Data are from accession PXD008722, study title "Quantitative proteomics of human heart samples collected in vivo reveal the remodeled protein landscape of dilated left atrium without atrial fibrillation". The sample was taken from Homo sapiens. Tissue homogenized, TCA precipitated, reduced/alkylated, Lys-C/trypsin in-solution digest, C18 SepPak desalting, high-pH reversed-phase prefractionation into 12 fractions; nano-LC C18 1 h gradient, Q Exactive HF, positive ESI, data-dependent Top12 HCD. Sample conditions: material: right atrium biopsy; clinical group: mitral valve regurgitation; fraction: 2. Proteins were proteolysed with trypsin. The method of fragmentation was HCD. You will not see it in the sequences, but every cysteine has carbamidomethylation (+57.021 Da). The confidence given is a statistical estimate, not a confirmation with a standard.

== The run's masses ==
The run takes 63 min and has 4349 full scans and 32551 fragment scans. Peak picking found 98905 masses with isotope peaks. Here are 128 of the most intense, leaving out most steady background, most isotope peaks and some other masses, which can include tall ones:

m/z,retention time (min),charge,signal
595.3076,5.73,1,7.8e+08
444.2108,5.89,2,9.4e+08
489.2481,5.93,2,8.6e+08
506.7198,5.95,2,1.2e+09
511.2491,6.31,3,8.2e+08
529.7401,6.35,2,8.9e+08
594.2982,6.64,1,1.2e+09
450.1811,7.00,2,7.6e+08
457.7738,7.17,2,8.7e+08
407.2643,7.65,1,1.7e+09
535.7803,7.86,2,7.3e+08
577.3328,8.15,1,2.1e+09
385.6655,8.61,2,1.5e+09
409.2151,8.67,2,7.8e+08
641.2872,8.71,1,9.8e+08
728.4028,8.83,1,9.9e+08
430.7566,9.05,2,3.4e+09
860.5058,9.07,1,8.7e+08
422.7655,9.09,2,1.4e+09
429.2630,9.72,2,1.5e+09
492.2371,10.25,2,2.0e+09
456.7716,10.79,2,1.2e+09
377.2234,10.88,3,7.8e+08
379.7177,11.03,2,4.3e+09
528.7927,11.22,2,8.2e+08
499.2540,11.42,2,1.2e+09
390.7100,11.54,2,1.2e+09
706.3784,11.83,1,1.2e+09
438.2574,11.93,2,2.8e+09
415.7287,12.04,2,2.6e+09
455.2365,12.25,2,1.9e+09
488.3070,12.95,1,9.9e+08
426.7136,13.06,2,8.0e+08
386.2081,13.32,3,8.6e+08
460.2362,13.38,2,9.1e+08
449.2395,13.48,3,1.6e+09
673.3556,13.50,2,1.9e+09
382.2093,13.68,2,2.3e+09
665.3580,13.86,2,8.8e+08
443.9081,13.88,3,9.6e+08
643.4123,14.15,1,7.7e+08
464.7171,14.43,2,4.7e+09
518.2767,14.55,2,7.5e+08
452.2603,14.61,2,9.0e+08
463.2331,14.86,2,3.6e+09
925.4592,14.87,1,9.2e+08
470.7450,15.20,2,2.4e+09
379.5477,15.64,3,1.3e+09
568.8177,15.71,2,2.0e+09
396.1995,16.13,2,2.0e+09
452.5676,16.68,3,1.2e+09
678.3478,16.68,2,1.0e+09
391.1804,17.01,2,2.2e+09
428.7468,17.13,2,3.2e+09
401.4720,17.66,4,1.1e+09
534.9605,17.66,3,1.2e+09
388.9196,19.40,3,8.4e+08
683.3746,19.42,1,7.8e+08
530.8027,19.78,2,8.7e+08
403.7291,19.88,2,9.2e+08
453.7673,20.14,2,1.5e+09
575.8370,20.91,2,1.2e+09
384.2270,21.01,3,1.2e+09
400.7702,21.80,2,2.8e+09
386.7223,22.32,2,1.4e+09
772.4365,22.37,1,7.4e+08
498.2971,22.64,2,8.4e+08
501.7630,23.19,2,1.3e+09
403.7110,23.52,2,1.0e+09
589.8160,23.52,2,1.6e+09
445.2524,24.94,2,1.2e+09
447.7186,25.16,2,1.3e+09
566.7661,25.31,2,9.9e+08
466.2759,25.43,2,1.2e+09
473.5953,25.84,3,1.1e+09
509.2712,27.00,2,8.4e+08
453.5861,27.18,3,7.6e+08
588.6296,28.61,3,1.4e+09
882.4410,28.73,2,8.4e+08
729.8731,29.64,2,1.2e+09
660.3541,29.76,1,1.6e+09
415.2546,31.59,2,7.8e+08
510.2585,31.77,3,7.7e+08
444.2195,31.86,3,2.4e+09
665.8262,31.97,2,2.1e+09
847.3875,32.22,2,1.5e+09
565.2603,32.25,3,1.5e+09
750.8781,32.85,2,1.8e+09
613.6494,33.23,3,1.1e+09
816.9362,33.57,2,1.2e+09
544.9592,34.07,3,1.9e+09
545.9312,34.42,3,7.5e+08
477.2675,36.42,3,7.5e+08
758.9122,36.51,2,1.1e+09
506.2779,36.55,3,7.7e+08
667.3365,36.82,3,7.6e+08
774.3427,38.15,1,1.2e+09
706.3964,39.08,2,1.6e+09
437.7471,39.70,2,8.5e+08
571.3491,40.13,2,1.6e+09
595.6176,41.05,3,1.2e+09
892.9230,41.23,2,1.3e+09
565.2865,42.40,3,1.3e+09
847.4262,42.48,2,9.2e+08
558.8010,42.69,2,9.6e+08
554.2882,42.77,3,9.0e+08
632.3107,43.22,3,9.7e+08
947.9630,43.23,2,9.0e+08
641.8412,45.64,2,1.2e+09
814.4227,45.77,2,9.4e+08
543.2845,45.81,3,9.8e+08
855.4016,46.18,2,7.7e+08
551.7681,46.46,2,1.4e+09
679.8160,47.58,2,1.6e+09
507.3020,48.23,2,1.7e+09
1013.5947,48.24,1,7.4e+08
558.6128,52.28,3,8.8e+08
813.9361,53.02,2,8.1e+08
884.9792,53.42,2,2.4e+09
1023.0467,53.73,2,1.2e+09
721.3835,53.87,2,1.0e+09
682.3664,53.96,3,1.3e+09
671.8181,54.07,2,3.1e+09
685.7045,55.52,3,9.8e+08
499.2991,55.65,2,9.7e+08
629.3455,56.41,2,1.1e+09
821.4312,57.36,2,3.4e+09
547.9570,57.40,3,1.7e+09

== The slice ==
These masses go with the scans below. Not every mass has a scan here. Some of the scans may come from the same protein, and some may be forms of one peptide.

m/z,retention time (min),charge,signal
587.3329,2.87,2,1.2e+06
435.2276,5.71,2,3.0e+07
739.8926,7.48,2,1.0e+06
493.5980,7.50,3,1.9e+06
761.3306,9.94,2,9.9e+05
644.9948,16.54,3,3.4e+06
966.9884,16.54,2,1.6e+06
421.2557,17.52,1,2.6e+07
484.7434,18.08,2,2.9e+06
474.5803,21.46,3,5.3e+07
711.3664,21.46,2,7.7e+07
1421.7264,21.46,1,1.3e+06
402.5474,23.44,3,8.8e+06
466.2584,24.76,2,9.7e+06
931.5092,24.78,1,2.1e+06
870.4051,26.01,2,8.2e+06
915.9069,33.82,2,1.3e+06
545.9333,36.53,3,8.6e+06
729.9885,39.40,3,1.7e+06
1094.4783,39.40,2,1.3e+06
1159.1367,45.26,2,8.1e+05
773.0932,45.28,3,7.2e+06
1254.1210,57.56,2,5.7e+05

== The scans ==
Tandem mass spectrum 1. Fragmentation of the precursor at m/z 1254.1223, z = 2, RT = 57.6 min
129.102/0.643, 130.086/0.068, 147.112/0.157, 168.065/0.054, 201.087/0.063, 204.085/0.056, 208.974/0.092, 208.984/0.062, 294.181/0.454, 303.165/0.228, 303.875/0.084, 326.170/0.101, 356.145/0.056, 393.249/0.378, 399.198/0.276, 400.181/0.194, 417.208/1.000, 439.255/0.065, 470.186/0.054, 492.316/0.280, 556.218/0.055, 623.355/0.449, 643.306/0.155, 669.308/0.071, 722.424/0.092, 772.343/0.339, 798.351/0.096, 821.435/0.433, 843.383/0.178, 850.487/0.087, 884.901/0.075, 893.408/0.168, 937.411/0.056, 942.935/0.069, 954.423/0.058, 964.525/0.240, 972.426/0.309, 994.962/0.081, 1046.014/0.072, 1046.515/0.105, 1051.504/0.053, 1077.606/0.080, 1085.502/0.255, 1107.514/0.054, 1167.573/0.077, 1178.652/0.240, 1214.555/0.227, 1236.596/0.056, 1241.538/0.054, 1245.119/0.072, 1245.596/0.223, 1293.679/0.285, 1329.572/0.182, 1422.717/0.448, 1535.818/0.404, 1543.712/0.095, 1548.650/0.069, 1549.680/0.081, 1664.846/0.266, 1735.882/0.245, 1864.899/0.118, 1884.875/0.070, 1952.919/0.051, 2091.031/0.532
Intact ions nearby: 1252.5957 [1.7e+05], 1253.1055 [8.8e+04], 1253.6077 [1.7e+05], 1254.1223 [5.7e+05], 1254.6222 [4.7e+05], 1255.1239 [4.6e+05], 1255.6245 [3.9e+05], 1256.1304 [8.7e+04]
Peptide candidates:
1) SSKNPEEAELEDTLNQVMVVFK - secure
Protein: Cullin-1 (CUL1, Q13616)
Fragment ions: 147.112 [y1], 294.181 [y2], 393.249 [y3], 492.316 [y4], 623.355 [y5], 722.424 [y6], 850.487 [y7], 964.525 [y8], 1077.606 [y9], 1178.652 [y10], 1293.679 [y11], 1422.717 [y12], 1535.818 [y13], 1664.846 [y14], 1735.882 [y15], 2091.031 [y18], 1046.014 [y18++], 303.165 [b3], 417.208 [b4], 643.306 [b6], 772.343 [b7], 843.383 [b8], 972.426 [b9], 1085.502 [b10], 1214.555 [b11], 1329.572 [b12], 1543.712 [b14], 893.408 [b16++], 1884.875 [b17], 942.935 [b17++], 1107.514 [b20++], 129.102 [y1-H2O], 130.086 [y1-NH3], 399.198 [b4-H2O], 400.181 [b4-NH3], 954.423 [b9-H2O], 884.901 [b16-NH3++], 1245.119 [parent-H2O++], 1245.596 [parent-NH3++], 201.087 [EA internal], 356.145 [PEE internal], 470.186 [NPEE internal], 669.308 [PEEAEL internal], 1046.515 [y18++ iso1]

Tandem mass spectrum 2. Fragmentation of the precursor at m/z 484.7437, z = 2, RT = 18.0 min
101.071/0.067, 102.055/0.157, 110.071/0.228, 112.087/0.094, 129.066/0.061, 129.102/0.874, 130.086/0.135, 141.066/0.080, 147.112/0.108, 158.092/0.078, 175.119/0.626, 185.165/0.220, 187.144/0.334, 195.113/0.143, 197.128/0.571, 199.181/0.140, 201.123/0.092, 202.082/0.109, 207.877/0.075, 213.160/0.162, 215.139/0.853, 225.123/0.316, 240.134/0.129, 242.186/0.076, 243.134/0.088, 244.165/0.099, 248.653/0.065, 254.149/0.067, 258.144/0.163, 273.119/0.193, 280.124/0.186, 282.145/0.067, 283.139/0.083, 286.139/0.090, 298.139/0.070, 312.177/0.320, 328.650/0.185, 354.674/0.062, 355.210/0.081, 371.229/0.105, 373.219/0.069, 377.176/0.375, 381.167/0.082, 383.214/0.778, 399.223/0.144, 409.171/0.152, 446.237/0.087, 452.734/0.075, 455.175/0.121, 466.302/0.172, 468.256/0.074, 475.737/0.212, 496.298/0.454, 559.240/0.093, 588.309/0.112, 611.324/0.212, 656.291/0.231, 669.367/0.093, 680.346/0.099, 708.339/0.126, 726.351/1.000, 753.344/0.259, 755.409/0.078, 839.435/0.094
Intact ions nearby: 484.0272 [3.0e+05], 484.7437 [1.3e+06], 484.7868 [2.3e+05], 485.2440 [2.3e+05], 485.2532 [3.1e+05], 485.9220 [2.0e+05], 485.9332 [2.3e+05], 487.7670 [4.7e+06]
Peptide candidates:
1) ELS(+27.99)DIAHR - probable
Protein: Fructose-bisphosphate aldolase A (ALDOA, P04075)
Fragment ions: 175.119 [y1], 312.177 [y2], 383.214 [y3], 496.298 [y4], 248.653 [y4++], 611.324 [y5], 726.351 [y6], 839.435 [y7], 243.134 [b2], 158.092 [y1-NH3], 708.339 [y6-H2O], 354.674 [y6-H2O++], 225.123 [b2-H2O], 455.175 [b4-H2O], 102.055 [a1], 215.139 [a2], 475.737 [parent-H2O++], 110.071 [imm(H)], 112.087 [imm(R-NH3)]

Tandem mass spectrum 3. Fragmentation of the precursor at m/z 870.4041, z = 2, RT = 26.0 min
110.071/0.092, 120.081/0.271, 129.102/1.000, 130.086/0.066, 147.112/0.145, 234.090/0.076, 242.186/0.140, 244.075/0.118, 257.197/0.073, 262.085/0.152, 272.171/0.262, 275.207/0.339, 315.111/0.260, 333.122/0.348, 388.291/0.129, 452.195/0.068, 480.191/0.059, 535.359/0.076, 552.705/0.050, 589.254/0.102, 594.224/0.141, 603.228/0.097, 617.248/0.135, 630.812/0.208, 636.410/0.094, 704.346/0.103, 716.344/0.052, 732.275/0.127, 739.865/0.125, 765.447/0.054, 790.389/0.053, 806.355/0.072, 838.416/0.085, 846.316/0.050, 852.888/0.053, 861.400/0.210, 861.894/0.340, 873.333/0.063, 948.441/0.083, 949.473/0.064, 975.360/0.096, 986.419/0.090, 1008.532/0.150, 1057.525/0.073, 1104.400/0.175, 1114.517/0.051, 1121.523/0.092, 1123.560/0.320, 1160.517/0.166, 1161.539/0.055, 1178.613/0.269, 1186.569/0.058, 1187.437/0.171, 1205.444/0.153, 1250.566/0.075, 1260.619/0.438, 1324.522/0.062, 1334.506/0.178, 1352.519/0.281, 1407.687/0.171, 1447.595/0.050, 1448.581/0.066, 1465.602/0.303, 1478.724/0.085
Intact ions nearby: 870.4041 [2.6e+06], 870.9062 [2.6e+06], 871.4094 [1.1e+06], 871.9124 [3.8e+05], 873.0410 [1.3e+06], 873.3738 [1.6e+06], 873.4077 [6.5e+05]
Peptide candidates: no peptide assigned

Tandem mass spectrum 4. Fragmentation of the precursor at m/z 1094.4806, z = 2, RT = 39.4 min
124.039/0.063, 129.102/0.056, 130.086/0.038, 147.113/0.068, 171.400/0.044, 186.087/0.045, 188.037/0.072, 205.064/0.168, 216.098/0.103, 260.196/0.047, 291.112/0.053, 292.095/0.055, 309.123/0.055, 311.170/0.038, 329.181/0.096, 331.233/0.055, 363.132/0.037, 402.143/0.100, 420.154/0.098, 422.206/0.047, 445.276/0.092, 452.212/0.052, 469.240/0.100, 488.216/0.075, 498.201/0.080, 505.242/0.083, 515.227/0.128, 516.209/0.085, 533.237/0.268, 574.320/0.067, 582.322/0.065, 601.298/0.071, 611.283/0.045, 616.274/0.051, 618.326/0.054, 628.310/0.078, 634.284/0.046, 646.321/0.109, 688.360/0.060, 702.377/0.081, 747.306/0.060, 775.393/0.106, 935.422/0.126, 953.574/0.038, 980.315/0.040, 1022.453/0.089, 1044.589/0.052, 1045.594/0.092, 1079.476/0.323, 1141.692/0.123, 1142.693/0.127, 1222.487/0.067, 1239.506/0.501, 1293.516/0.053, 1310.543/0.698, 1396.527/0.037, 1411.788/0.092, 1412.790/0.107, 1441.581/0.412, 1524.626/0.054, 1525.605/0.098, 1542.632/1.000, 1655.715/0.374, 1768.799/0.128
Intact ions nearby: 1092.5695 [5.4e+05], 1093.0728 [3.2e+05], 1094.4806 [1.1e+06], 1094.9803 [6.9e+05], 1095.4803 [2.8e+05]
Peptide candidates:
1) GM(+15.99)SQLITMACGSCSNENALK - secure
Protein: 4-aminobutyrate aminotransferase, mitochondrial (ABAT, P80404)
Fragment ions: 147.113 [y1], 260.196 [y2], 331.233 [y3], 445.276 [y4], 574.320 [y5], 688.360 [y6], 775.393 [y7], 935.422 [y8], 1022.453 [y9], 1079.476 [y10], 1239.506 [y11], 1310.543 [y12], 1441.581 [y13], 1542.632 [y14], 1655.715 [y15], 1768.799 [y16], 205.064 [b2], 292.095 [b3], 420.154 [b4], 533.237 [b5], 646.321 [b6], 129.102 [y1-H2O], 130.086 [y1-NH3], 1222.487 [y11-NH3], 1293.516 [y12-NH3], 1524.626 [y14-H2O], 1525.605 [y14-NH3], 402.143 [b4-H2O], 469.240 [b5-CH4SO], 515.227 [b5-H2O], 516.209 [b5-NH3], 582.322 [b6-CH4SO], 628.310 [b6-H2O], 1396.527 [b13-NH3], 505.242 [a5], 618.326 [a6], 186.087 [NA internal], 216.098 [SQ internal], 311.170 [SQL-H2O internal], 329.181 [SQL internal], 363.132 [M(+15.99)SQ internal]

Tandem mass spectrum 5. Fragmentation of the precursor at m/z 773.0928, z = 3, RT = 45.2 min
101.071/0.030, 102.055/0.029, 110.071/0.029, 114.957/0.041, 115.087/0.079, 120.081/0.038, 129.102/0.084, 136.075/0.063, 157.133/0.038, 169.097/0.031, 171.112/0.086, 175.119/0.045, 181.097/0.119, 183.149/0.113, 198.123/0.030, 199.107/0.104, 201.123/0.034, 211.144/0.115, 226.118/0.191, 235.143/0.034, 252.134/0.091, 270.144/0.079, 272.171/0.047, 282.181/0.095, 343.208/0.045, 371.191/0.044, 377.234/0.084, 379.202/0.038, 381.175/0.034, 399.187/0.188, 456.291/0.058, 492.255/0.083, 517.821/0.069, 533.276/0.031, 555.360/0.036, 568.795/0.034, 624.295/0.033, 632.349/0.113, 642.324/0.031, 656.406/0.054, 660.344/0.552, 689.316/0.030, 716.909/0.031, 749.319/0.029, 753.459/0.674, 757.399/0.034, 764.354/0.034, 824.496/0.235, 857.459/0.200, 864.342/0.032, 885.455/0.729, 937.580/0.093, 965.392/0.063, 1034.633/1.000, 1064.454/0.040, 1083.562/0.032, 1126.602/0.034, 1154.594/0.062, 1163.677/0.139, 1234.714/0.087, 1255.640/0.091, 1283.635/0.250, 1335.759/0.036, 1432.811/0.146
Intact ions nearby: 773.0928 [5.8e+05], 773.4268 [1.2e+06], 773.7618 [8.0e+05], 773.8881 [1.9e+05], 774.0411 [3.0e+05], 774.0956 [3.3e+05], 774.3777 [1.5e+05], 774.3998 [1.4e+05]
Peptide candidates:
1) RFSTPAPQPTAEPLAPTVLAPR - secure
Protein: Synaptopodin 2-like protein (SYNPO2L, Q9H987)
Fragment ions: 175.119 [y1], 272.171 [y2], 343.208 [y3], 456.291 [y4], 555.360 [y5], 656.406 [y6], 753.459 [y7], 377.234 [y7++], 824.496 [y8], 937.580 [y9], 1034.633 [y10], 517.821 [y10++], 1163.677 [y11], 1234.714 [y12], 1335.759 [y13], 1432.811 [y14], 716.909 [y14++], 492.255 [b4], 660.344 [b6], 757.399 [b7], 379.202 [b7++], 885.455 [b8], 1083.562 [b10], 1154.594 [b11], 1283.635 [b12], 642.324 [b12++], 533.276 [b10-H2O++], 568.795 [b11-H2O++], 632.349 [a6], 857.459 [a8], 1126.602 [a11], 1255.640 [a12], 169.097 [PA internal], 171.112 [TP-CO internal], 181.097 [TP-H2O internal], 183.149 [PL-CO internal], 198.123 [PQ-CO internal], 199.107 [TP internal], 201.123 [TV internal], 211.144 [PL internal], 226.118 [PQ internal], 252.134 [TPA-H2O internal], 270.144 [TPA internal], 282.181 [PLA internal], 399.187 [PTAE internal], 624.295 [PQPTAE internal], 101.071 [imm(Q)], 102.055 [imm(E)], 120.081 [imm(F)]

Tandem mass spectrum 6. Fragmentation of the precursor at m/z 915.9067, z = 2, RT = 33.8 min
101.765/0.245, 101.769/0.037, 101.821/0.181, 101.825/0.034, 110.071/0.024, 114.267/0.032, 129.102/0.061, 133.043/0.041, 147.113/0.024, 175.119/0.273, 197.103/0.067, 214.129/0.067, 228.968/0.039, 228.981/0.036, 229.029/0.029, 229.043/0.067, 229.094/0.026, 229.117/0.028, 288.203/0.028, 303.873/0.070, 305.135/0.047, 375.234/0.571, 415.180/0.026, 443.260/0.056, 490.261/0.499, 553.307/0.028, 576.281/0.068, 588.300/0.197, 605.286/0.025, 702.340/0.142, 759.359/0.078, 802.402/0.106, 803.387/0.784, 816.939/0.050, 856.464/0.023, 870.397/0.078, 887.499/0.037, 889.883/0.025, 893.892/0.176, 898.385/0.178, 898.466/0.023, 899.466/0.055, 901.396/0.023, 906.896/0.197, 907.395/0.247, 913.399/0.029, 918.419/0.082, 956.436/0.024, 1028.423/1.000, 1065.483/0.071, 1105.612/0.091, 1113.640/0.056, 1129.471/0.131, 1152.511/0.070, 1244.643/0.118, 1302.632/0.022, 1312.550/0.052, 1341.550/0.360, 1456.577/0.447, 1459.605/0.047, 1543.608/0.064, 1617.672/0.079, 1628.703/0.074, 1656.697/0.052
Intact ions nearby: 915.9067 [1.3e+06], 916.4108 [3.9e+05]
Peptide candidates:
1) GRGTFCSFDTPDDSIR - secure
Protein: 4-aminobutyrate aminotransferase, mitochondrial (ABAT, P80404)
Fragment ions: 175.119 [y1], 288.203 [y2], 375.234 [y3], 490.261 [y4], 605.286 [y5], 702.340 [y6], 803.387 [y7], 918.419 [y8], 1065.483 [y9], 1152.511 [y10], 1312.550 [y11], 1459.605 [y12], 1617.672 [y14], 214.129 [b2], 913.399 [b8], 1028.423 [b9], 1129.471 [b10], 1341.550 [b12], 1456.577 [b13], 1543.608 [b14], 1656.697 [b15], 901.396 [y8-NH3], 197.103 [b2-NH3], 1628.703 [a15], 906.896 [parent-H2O++], 907.395 [parent-NH3++], 133.043 [imm(C(cam))]

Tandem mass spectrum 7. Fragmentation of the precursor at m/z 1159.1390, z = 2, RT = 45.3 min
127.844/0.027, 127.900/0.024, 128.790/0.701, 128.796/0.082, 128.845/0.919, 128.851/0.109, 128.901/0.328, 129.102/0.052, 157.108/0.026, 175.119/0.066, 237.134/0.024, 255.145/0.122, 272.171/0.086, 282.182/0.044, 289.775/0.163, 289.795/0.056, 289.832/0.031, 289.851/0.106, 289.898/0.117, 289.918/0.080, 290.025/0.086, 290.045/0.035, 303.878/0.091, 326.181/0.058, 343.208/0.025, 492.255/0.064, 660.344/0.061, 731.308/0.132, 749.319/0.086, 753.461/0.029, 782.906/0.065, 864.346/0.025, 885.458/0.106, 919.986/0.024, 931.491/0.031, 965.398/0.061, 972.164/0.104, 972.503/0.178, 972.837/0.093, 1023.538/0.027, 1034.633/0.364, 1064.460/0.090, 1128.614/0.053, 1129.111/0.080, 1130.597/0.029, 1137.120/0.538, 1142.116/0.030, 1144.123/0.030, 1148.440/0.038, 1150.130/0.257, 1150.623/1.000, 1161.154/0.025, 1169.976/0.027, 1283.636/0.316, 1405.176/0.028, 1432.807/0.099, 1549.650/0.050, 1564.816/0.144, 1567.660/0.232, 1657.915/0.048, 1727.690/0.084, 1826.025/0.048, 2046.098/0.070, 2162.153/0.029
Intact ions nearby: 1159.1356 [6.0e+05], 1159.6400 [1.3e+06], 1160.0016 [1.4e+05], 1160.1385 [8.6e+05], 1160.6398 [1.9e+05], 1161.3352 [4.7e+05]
Same neutral mass as scan 5, at another charge and at about the same time. The peaks in common include that scan's b8, b12, y1, y2, y3, y7, y10 and y14.
Peptide candidates:
1) RFSTPAPQPTAEPLAPTVLAPR - probable
Protein: Synaptopodin 2-like protein (SYNPO2L, Q9H987)
Fragment ions: 175.119 [y1], 272.171 [y2], 343.208 [y3], 753.461 [y7], 1034.633 [y10], 1432.807 [y14], 1657.915 [y16], 1826.025 [y18], 492.255 [b4], 660.344 [b6], 885.458 [b8], 1283.636 [b12], 1564.816 [b15], 782.906 [b15++], 931.491 [b18++], 2046.098 [b20], 157.108 [y1-H2O], 255.145 [y2-NH3], 326.181 [y3-NH3], 1150.130 [parent-H2O++], 1150.623 [parent-NH3++], 282.182 [PLA internal]

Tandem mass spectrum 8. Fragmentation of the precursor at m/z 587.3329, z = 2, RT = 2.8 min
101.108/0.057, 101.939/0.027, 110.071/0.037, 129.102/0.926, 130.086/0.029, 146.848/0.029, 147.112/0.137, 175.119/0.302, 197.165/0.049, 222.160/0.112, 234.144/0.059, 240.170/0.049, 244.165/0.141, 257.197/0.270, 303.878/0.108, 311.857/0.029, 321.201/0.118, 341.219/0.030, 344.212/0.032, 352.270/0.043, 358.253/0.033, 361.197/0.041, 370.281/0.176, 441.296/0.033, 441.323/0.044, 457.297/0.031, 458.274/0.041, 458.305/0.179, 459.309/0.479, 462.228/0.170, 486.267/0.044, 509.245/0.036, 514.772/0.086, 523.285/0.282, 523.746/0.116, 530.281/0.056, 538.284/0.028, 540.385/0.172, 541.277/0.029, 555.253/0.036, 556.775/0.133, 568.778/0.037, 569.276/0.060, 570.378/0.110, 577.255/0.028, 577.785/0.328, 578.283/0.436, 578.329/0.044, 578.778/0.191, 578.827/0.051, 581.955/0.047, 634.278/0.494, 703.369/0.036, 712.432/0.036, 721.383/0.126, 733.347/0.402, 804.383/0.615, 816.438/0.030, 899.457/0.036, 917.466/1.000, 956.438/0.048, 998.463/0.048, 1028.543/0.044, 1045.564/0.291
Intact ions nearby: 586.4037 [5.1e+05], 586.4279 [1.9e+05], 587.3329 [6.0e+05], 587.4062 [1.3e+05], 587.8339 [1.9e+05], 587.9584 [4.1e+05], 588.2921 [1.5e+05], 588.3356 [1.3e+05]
Peptide candidates:
1) KKLAVGDNNSK - secure
Protein: Ras GTPase-activating-like protein IQGAP1 (IQGAP1, P46940)
Fragment ions: 147.112 [y1], 234.144 [y2], 462.228 [y4], 577.255 [y5], 634.278 [y6], 733.347 [y7], 804.383 [y8], 917.466 [y9], 1045.564 [y10], 523.285 [y10++], 257.197 [b2], 370.281 [b3], 540.385 [b5], 712.432 [b7], 129.102 [y1-H2O], 130.086 [y1-NH3], 899.457 [y9-H2O], 1028.543 [y10-NH3], 514.772 [y10-NH3++], 240.170 [b2-NH3], 352.270 [b3-H2O], 101.108 [a1], 578.329 [parent-H2O++], 341.219 [LAVG internal], 578.827 [parent-H2O++ iso1]

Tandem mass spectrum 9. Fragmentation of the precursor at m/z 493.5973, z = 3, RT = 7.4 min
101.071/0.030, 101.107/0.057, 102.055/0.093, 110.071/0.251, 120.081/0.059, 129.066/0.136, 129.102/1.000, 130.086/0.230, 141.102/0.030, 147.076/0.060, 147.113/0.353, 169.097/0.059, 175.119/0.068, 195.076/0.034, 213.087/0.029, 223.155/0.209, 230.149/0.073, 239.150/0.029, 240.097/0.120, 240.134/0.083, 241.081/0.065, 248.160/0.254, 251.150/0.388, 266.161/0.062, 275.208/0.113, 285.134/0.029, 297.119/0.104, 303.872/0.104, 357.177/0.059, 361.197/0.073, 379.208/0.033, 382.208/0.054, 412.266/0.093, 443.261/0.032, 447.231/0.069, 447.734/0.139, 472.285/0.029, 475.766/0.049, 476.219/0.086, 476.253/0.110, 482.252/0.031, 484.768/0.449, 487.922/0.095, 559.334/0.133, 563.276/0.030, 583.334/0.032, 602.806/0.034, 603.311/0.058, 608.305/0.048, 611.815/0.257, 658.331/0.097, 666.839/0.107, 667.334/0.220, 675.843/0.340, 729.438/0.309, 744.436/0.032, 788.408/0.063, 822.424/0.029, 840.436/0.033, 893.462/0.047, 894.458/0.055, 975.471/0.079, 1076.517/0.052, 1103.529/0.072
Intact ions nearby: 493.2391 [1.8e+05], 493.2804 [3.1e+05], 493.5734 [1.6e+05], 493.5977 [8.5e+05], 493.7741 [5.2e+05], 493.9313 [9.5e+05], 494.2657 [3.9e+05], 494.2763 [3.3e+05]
Peptide candidates:
1) KQMFRPGKEETK - probable
Protein: Synaptopodin 2-like protein (SYNPO2L, Q9H987)
Fragment ions: 147.113 [y1], 248.160 [y2], 611.815 [y10++], 675.843 [y11++], 666.839 [b11++], 129.102 [y1-H2O], 130.086 [y1-NH3], 230.149 [y2-H2O], 602.806 [y10-H2O++], 667.334 [y11-NH3++], 239.150 [b2-H2O], 240.134 [b2-NH3], 120.081 [b2-H2O++], 658.331 [b11-NH3++], 101.107 [a1], 487.922 [parent-NH3+++], 563.276 [QMFR internal], 101.071 [imm(Q)], 102.055 [imm(E)]
Likely co-fragmented peptide: EQGLFHKK, 2+, precursor 493.77. Ions: 275.208 [y2], 412.266 [y3], 559.334 [y4], 729.438 [y6], 840.436 [b7]

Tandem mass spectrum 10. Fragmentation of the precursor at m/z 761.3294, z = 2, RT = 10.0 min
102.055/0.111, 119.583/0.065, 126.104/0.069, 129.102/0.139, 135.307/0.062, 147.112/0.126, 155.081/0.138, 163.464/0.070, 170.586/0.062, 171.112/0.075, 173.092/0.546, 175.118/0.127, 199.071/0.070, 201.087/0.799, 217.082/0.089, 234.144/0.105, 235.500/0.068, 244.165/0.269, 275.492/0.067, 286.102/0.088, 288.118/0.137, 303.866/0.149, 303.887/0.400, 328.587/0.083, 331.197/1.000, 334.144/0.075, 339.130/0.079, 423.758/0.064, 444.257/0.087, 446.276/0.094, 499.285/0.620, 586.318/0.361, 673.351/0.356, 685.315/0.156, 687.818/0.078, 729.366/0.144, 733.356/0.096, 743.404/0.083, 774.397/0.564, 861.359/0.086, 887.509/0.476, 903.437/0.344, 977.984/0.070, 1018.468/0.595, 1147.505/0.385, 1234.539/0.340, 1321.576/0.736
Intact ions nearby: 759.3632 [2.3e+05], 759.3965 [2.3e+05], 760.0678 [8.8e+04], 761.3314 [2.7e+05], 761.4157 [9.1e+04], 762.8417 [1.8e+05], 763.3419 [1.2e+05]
Peptide candidates:
1) AESSEDETSSPAPSK - secure
Protein: Rab-interacting lysosomal protein (RILP, Q96NA2)
Fragment ions: 147.112 [y1], 234.144 [y2], 331.197 [y3], 499.285 [y5], 586.318 [y6], 673.351 [y7], 774.397 [y8], 903.437 [y9], 1018.468 [y10], 1147.505 [y11], 1234.539 [y12], 1321.576 [y13], 201.087 [b2], 288.118 [b3], 129.102 [y1-H2O], 173.092 [a2], 199.071 [ES-H2O internal], 217.082 [ES internal], 102.055 [imm(E)]

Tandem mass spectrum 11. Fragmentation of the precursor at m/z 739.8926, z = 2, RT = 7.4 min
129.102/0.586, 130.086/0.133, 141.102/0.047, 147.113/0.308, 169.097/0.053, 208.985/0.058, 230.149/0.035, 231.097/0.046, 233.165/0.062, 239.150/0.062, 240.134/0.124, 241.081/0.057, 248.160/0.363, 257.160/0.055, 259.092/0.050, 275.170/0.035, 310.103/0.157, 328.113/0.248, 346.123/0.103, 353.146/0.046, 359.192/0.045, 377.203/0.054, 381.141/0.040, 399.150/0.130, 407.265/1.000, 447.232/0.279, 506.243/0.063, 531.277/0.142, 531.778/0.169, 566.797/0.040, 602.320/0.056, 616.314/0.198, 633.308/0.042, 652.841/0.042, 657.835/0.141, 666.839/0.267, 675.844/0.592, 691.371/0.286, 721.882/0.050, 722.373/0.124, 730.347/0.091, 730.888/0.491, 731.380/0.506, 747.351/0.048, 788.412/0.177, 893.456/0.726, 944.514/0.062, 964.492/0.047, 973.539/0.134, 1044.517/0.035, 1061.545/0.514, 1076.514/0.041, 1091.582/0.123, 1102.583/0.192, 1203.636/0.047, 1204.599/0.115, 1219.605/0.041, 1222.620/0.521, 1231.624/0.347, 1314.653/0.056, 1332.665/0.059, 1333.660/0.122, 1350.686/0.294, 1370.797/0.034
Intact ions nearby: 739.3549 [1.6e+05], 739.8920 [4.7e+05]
Same neutral mass as scan 9, at another charge and at about the same time. Shared peaks include scan 9's b11++, y1, y2 and y11++.
Peptide candidates:
1) KQMFRPGKEETK - secure
Protein: Synaptopodin 2-like protein (SYNPO2L, Q9H987)
Fragment ions: 147.113 [y1], 248.160 [y2], 377.203 [y3], 506.243 [y4], 944.514 [y8], 1091.582 [y9], 1222.620 [y10], 1350.686 [y11], 675.844 [y11++], 257.160 [b2], 691.371 [b5], 973.539 [b8], 1102.583 [b9], 1231.624 [b10], 616.314 [b10++], 1332.665 [b11], 666.839 [b11++], 129.102 [y1-H2O], 130.086 [y1-NH3], 230.149 [y2-H2O], 359.192 [y3-H2O], 1333.660 [y11-NH3], 239.150 [b2-H2O], 240.134 [b2-NH3], 1314.653 [b11-H2O], 657.835 [b11-H2O++], 730.888 [parent-H2O++], 731.380 [parent-NH3++], 231.097 [ET internal], 241.081 [EE-H2O internal], 259.092 [EE internal]

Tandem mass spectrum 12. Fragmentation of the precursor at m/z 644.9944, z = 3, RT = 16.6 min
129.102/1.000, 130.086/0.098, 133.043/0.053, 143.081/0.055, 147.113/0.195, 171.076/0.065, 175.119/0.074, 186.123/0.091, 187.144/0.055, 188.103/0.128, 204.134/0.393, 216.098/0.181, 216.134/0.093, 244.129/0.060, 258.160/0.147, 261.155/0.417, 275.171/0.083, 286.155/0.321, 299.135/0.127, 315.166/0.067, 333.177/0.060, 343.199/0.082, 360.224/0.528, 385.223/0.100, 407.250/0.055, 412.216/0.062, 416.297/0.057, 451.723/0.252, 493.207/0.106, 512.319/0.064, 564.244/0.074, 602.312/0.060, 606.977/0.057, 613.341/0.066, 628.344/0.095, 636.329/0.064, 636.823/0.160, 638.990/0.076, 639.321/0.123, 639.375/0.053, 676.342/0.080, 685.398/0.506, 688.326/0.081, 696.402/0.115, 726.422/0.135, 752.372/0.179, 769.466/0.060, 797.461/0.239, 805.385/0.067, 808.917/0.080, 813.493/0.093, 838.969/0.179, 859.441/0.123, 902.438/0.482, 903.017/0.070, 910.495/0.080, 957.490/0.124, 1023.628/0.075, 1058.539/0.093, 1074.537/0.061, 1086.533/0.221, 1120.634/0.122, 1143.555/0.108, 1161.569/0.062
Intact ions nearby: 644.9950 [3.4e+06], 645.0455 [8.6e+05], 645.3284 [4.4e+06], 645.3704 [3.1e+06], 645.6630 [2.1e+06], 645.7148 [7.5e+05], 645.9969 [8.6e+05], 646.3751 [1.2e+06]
Peptide candidates:
1) NTTIKEESKPEQCLAGK - secure
Protein: Phosphatidate phosphatase LPIN1 (LPIN1, Q14693)
Fragment ions: 147.113 [y1], 204.134 [y2], 275.171 [y3], 676.342 [y6], 805.385 [y7], 902.438 [y8], 451.723 [y8++], 688.326 [y12++], 752.372 [y13++], 808.917 [y14++], 859.441 [y15++], 606.977 [y16+++], 216.098 [b2], 129.102 [y1-H2O], 130.086 [y1-NH3], 186.123 [y2-H2O], 299.135 [b3-H2O], 412.216 [b4-H2O], 188.103 [a2], 638.990 [parent-H2O+++], 639.321 [parent-NH3+++], 133.043 [imm(C(cam))]

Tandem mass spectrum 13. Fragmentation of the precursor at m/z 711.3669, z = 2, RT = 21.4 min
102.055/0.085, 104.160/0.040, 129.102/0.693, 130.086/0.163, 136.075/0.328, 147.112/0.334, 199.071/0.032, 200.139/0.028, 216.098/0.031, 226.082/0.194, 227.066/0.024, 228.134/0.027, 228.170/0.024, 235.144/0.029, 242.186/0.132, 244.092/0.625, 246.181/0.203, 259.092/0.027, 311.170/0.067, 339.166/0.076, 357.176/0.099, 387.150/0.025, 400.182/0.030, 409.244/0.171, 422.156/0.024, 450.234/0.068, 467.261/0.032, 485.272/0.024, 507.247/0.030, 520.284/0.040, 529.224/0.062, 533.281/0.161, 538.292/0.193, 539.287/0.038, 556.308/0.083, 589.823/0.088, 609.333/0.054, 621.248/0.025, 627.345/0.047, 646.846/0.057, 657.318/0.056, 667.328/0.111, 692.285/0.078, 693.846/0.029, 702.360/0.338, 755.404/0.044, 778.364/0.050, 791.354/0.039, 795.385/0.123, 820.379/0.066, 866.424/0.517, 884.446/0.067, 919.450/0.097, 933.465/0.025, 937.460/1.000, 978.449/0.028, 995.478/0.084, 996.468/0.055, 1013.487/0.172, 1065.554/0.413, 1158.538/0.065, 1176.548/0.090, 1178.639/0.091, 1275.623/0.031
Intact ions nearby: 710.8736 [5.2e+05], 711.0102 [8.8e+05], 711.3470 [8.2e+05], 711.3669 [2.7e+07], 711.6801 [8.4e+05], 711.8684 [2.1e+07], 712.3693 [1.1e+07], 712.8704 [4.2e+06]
Peptide candidates:
1) ENLKAAQEEYVK - secure
Protein: Fructose-bisphosphate aldolase A (ALDOA, P04075)
Fragment ions: 147.112 [y1], 246.181 [y2], 409.244 [y3], 667.328 [y5], 795.385 [y6], 866.424 [y7], 937.460 [y8], 1065.554 [y9], 533.281 [y9++], 1178.639 [y10], 589.823 [y10++], 646.846 [y11++], 244.092 [b2], 357.176 [b3], 485.272 [b4], 556.308 [b5], 627.345 [b6], 755.404 [b7], 884.446 [b8], 1013.487 [b9], 507.247 [b9++], 1176.548 [b10], 1275.623 [b11], 129.102 [y1-H2O], 130.086 [y1-NH3], 228.170 [y2-H2O], 778.364 [y6-NH3], 919.450 [y8-H2O], 226.082 [b2-H2O], 227.066 [b2-NH3], 339.166 [b3-H2O], 467.261 [b4-H2O], 539.287 [b5-NH3], 609.333 [b6-H2O], 995.478 [b9-H2O], 996.468 [b9-NH3], 1158.538 [b10-H2O], 102.055 [a1], 216.098 [a2], 702.360 [parent-H2O++], 200.139 [KA internal], 228.134 [NL internal], 242.186 [LK internal], 259.092 [EE internal], 387.150 [QEE internal], 400.182 [AAQE internal], 422.156 [EEY internal], 136.075 [imm(Y)]

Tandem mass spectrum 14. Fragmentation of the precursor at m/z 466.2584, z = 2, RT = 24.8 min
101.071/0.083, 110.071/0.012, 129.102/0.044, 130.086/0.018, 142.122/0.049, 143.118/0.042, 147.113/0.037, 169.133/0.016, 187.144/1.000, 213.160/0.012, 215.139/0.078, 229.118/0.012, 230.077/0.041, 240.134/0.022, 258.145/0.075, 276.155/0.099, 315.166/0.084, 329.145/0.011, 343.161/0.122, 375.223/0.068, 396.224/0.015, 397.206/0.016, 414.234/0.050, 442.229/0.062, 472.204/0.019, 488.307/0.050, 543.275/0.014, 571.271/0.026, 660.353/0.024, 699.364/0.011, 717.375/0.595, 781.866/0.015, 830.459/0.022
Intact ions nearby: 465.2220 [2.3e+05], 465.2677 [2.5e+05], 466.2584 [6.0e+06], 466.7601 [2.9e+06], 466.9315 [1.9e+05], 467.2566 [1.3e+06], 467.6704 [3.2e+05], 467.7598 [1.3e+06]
Peptide candidates:
1) TIGGDLVEK - secure
Protein: Phenylalanine--tRNA ligase, mitochondrial (FARS2, O95363)
Fragment ions: 147.113 [y1], 276.155 [y2], 375.223 [y3], 488.307 [y4], 660.353 [y6], 717.375 [y7], 830.459 [y8], 215.139 [b2], 129.102 [y1-H2O], 130.086 [y1-NH3], 258.145 [y2-H2O], 699.364 [y7-H2O], 187.144 [a2], 213.160 [LV internal], 229.118 [DL internal], 230.077 [GGD internal], 343.161 [IGGD internal]

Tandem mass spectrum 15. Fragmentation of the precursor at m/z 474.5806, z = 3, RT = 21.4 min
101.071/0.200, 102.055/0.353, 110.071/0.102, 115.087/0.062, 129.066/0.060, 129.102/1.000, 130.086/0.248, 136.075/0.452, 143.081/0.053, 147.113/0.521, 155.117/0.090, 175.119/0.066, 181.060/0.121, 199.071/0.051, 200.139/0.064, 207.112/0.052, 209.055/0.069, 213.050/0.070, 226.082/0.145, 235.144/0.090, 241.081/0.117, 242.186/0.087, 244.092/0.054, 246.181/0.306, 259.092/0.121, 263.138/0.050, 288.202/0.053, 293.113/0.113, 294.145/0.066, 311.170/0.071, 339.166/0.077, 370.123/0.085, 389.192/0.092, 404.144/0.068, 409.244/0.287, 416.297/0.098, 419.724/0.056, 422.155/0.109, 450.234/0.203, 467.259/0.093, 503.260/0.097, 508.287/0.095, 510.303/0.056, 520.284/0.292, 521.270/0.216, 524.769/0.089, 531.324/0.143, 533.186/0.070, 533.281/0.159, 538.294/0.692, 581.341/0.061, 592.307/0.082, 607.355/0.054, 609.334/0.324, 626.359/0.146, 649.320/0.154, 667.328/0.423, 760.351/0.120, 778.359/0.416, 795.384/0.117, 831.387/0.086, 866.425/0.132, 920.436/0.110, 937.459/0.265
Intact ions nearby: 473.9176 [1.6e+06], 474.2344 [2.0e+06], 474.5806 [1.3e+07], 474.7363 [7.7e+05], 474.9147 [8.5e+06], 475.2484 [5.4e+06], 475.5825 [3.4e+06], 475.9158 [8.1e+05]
Same neutral mass as scan 13, in a different charge state and at about the same time. Shared peaks include scan 13's y1, y2, y3, y5, y6, y7, y8 and y9++.
Peptide candidates:
1) ENLKAAQEEYVK - secure
Protein: Fructose-bisphosphate aldolase A (ALDOA, P04075)
Fragment ions: 147.113 [y1], 246.181 [y2], 409.244 [y3], 667.328 [y5], 795.384 [y6], 866.425 [y7], 937.459 [y8], 533.281 [y9++], 244.092 [b2], 129.102 [y1-H2O], 130.086 [y1-NH3], 649.320 [y5-H2O], 778.359 [y6-NH3], 389.192 [y6-H2O++], 920.436 [y8-NH3], 524.769 [y9-NH3++], 226.082 [b2-H2O], 339.166 [b3-H2O], 467.259 [b4-H2O], 609.334 [b6-H2O], 102.055 [a1], 115.087 [AA-CO internal], 143.081 [AA internal], 200.139 [KA internal], 235.144 [YV-CO internal], 241.081 [EE-H2O internal], 242.186 [LK internal], 259.092 [EE internal], 263.138 [YV internal], 293.113 [EY internal], 404.144 [EEY-H2O internal], 422.155 [EEY internal], 101.071 [imm(Q)], 136.075 [imm(Y)]

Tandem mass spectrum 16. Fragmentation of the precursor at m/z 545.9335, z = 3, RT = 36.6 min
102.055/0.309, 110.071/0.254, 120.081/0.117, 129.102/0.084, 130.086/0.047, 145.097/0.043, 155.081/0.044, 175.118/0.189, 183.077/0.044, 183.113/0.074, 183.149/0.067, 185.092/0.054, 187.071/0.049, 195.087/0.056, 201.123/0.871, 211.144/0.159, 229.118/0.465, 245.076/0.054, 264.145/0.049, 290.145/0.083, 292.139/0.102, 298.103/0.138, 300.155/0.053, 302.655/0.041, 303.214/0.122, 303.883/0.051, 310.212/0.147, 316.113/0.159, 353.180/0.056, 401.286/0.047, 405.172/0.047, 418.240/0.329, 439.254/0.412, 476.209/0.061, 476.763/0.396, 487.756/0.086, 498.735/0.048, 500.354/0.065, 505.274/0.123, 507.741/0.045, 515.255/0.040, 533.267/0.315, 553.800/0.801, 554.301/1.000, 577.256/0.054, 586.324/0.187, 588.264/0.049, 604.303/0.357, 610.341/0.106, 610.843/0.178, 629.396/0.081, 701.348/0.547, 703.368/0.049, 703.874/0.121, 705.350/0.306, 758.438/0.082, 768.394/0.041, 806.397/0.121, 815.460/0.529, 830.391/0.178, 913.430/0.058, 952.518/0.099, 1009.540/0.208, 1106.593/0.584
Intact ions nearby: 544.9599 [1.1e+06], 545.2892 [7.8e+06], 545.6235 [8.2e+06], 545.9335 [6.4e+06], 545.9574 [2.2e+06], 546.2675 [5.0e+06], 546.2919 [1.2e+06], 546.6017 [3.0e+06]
Peptide candidates: none found

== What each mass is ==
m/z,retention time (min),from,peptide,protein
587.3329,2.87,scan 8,KKLAVGDNNSK,IQGAP1
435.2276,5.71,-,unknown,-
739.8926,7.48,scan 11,KQMFRPGKEETK,SYNPO2L
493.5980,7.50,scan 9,KQMFRPGKEETK,SYNPO2L
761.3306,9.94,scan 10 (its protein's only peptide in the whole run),AESSEDETSSPAPSK,RILP (rests on one peptide)
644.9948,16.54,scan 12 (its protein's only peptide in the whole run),NTTIKEESKPEQCLAGK,LPIN1 (rests on one peptide)
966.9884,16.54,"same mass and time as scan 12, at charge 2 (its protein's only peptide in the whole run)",NTTIKEESKPEQCLAGK,LPIN1 (rests on one peptide)
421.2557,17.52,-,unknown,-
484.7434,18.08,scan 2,ELS(+27.99)DIAHR,ALDOA
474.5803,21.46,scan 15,ENLKAAQEEYVK,ALDOA
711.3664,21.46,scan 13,ENLKAAQEEYVK,ALDOA
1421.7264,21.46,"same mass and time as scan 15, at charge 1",ENLKAAQEEYVK,ALDOA
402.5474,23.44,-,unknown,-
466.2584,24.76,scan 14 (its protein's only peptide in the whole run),TIGGDLVEK,FARS2 (rests on one peptide)
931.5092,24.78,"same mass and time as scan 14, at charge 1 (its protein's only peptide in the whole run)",TIGGDLVEK,FARS2 (rests on one peptide)
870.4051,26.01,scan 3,unknown,-
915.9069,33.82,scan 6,GRGTFCSFDTPDDSIR,ABAT
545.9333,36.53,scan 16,unknown,-
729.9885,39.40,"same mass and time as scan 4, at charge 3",GM(+15.99)SQLITMACGSCSNENALK,ABAT
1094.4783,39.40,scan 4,GM(+15.99)SQLITMACGSCSNENALK,ABAT
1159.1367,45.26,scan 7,RFSTPAPQPTAEPLAPTVLAPR,SYNPO2L
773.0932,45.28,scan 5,RFSTPAPQPTAEPLAPTVLAPR,SYNPO2L
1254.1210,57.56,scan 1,SSKNPEEAELEDTLNQVMVVFK,CUL1

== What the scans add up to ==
- Scans 2, 13 and 15: 2 peptides of Fructose-bisphosphate aldolase A (ALDOA, P04075). These scans cover residues 15-22 and 319-330 of its 364 residues.
- Scans 4 and 6: 2 peptides of 4-aminobutyrate aminotransferase, mitochondrial (ABAT, P80404). These scans cover residues 154-173 and 435-450 of its 500 residues.
- Scans 5, 7, 9 and 11: 2 peptides of Synaptopodin 2-like protein (SYNPO2L, Q9H987). These scans cover residues 634-645 and 889-910 of its 977 residues.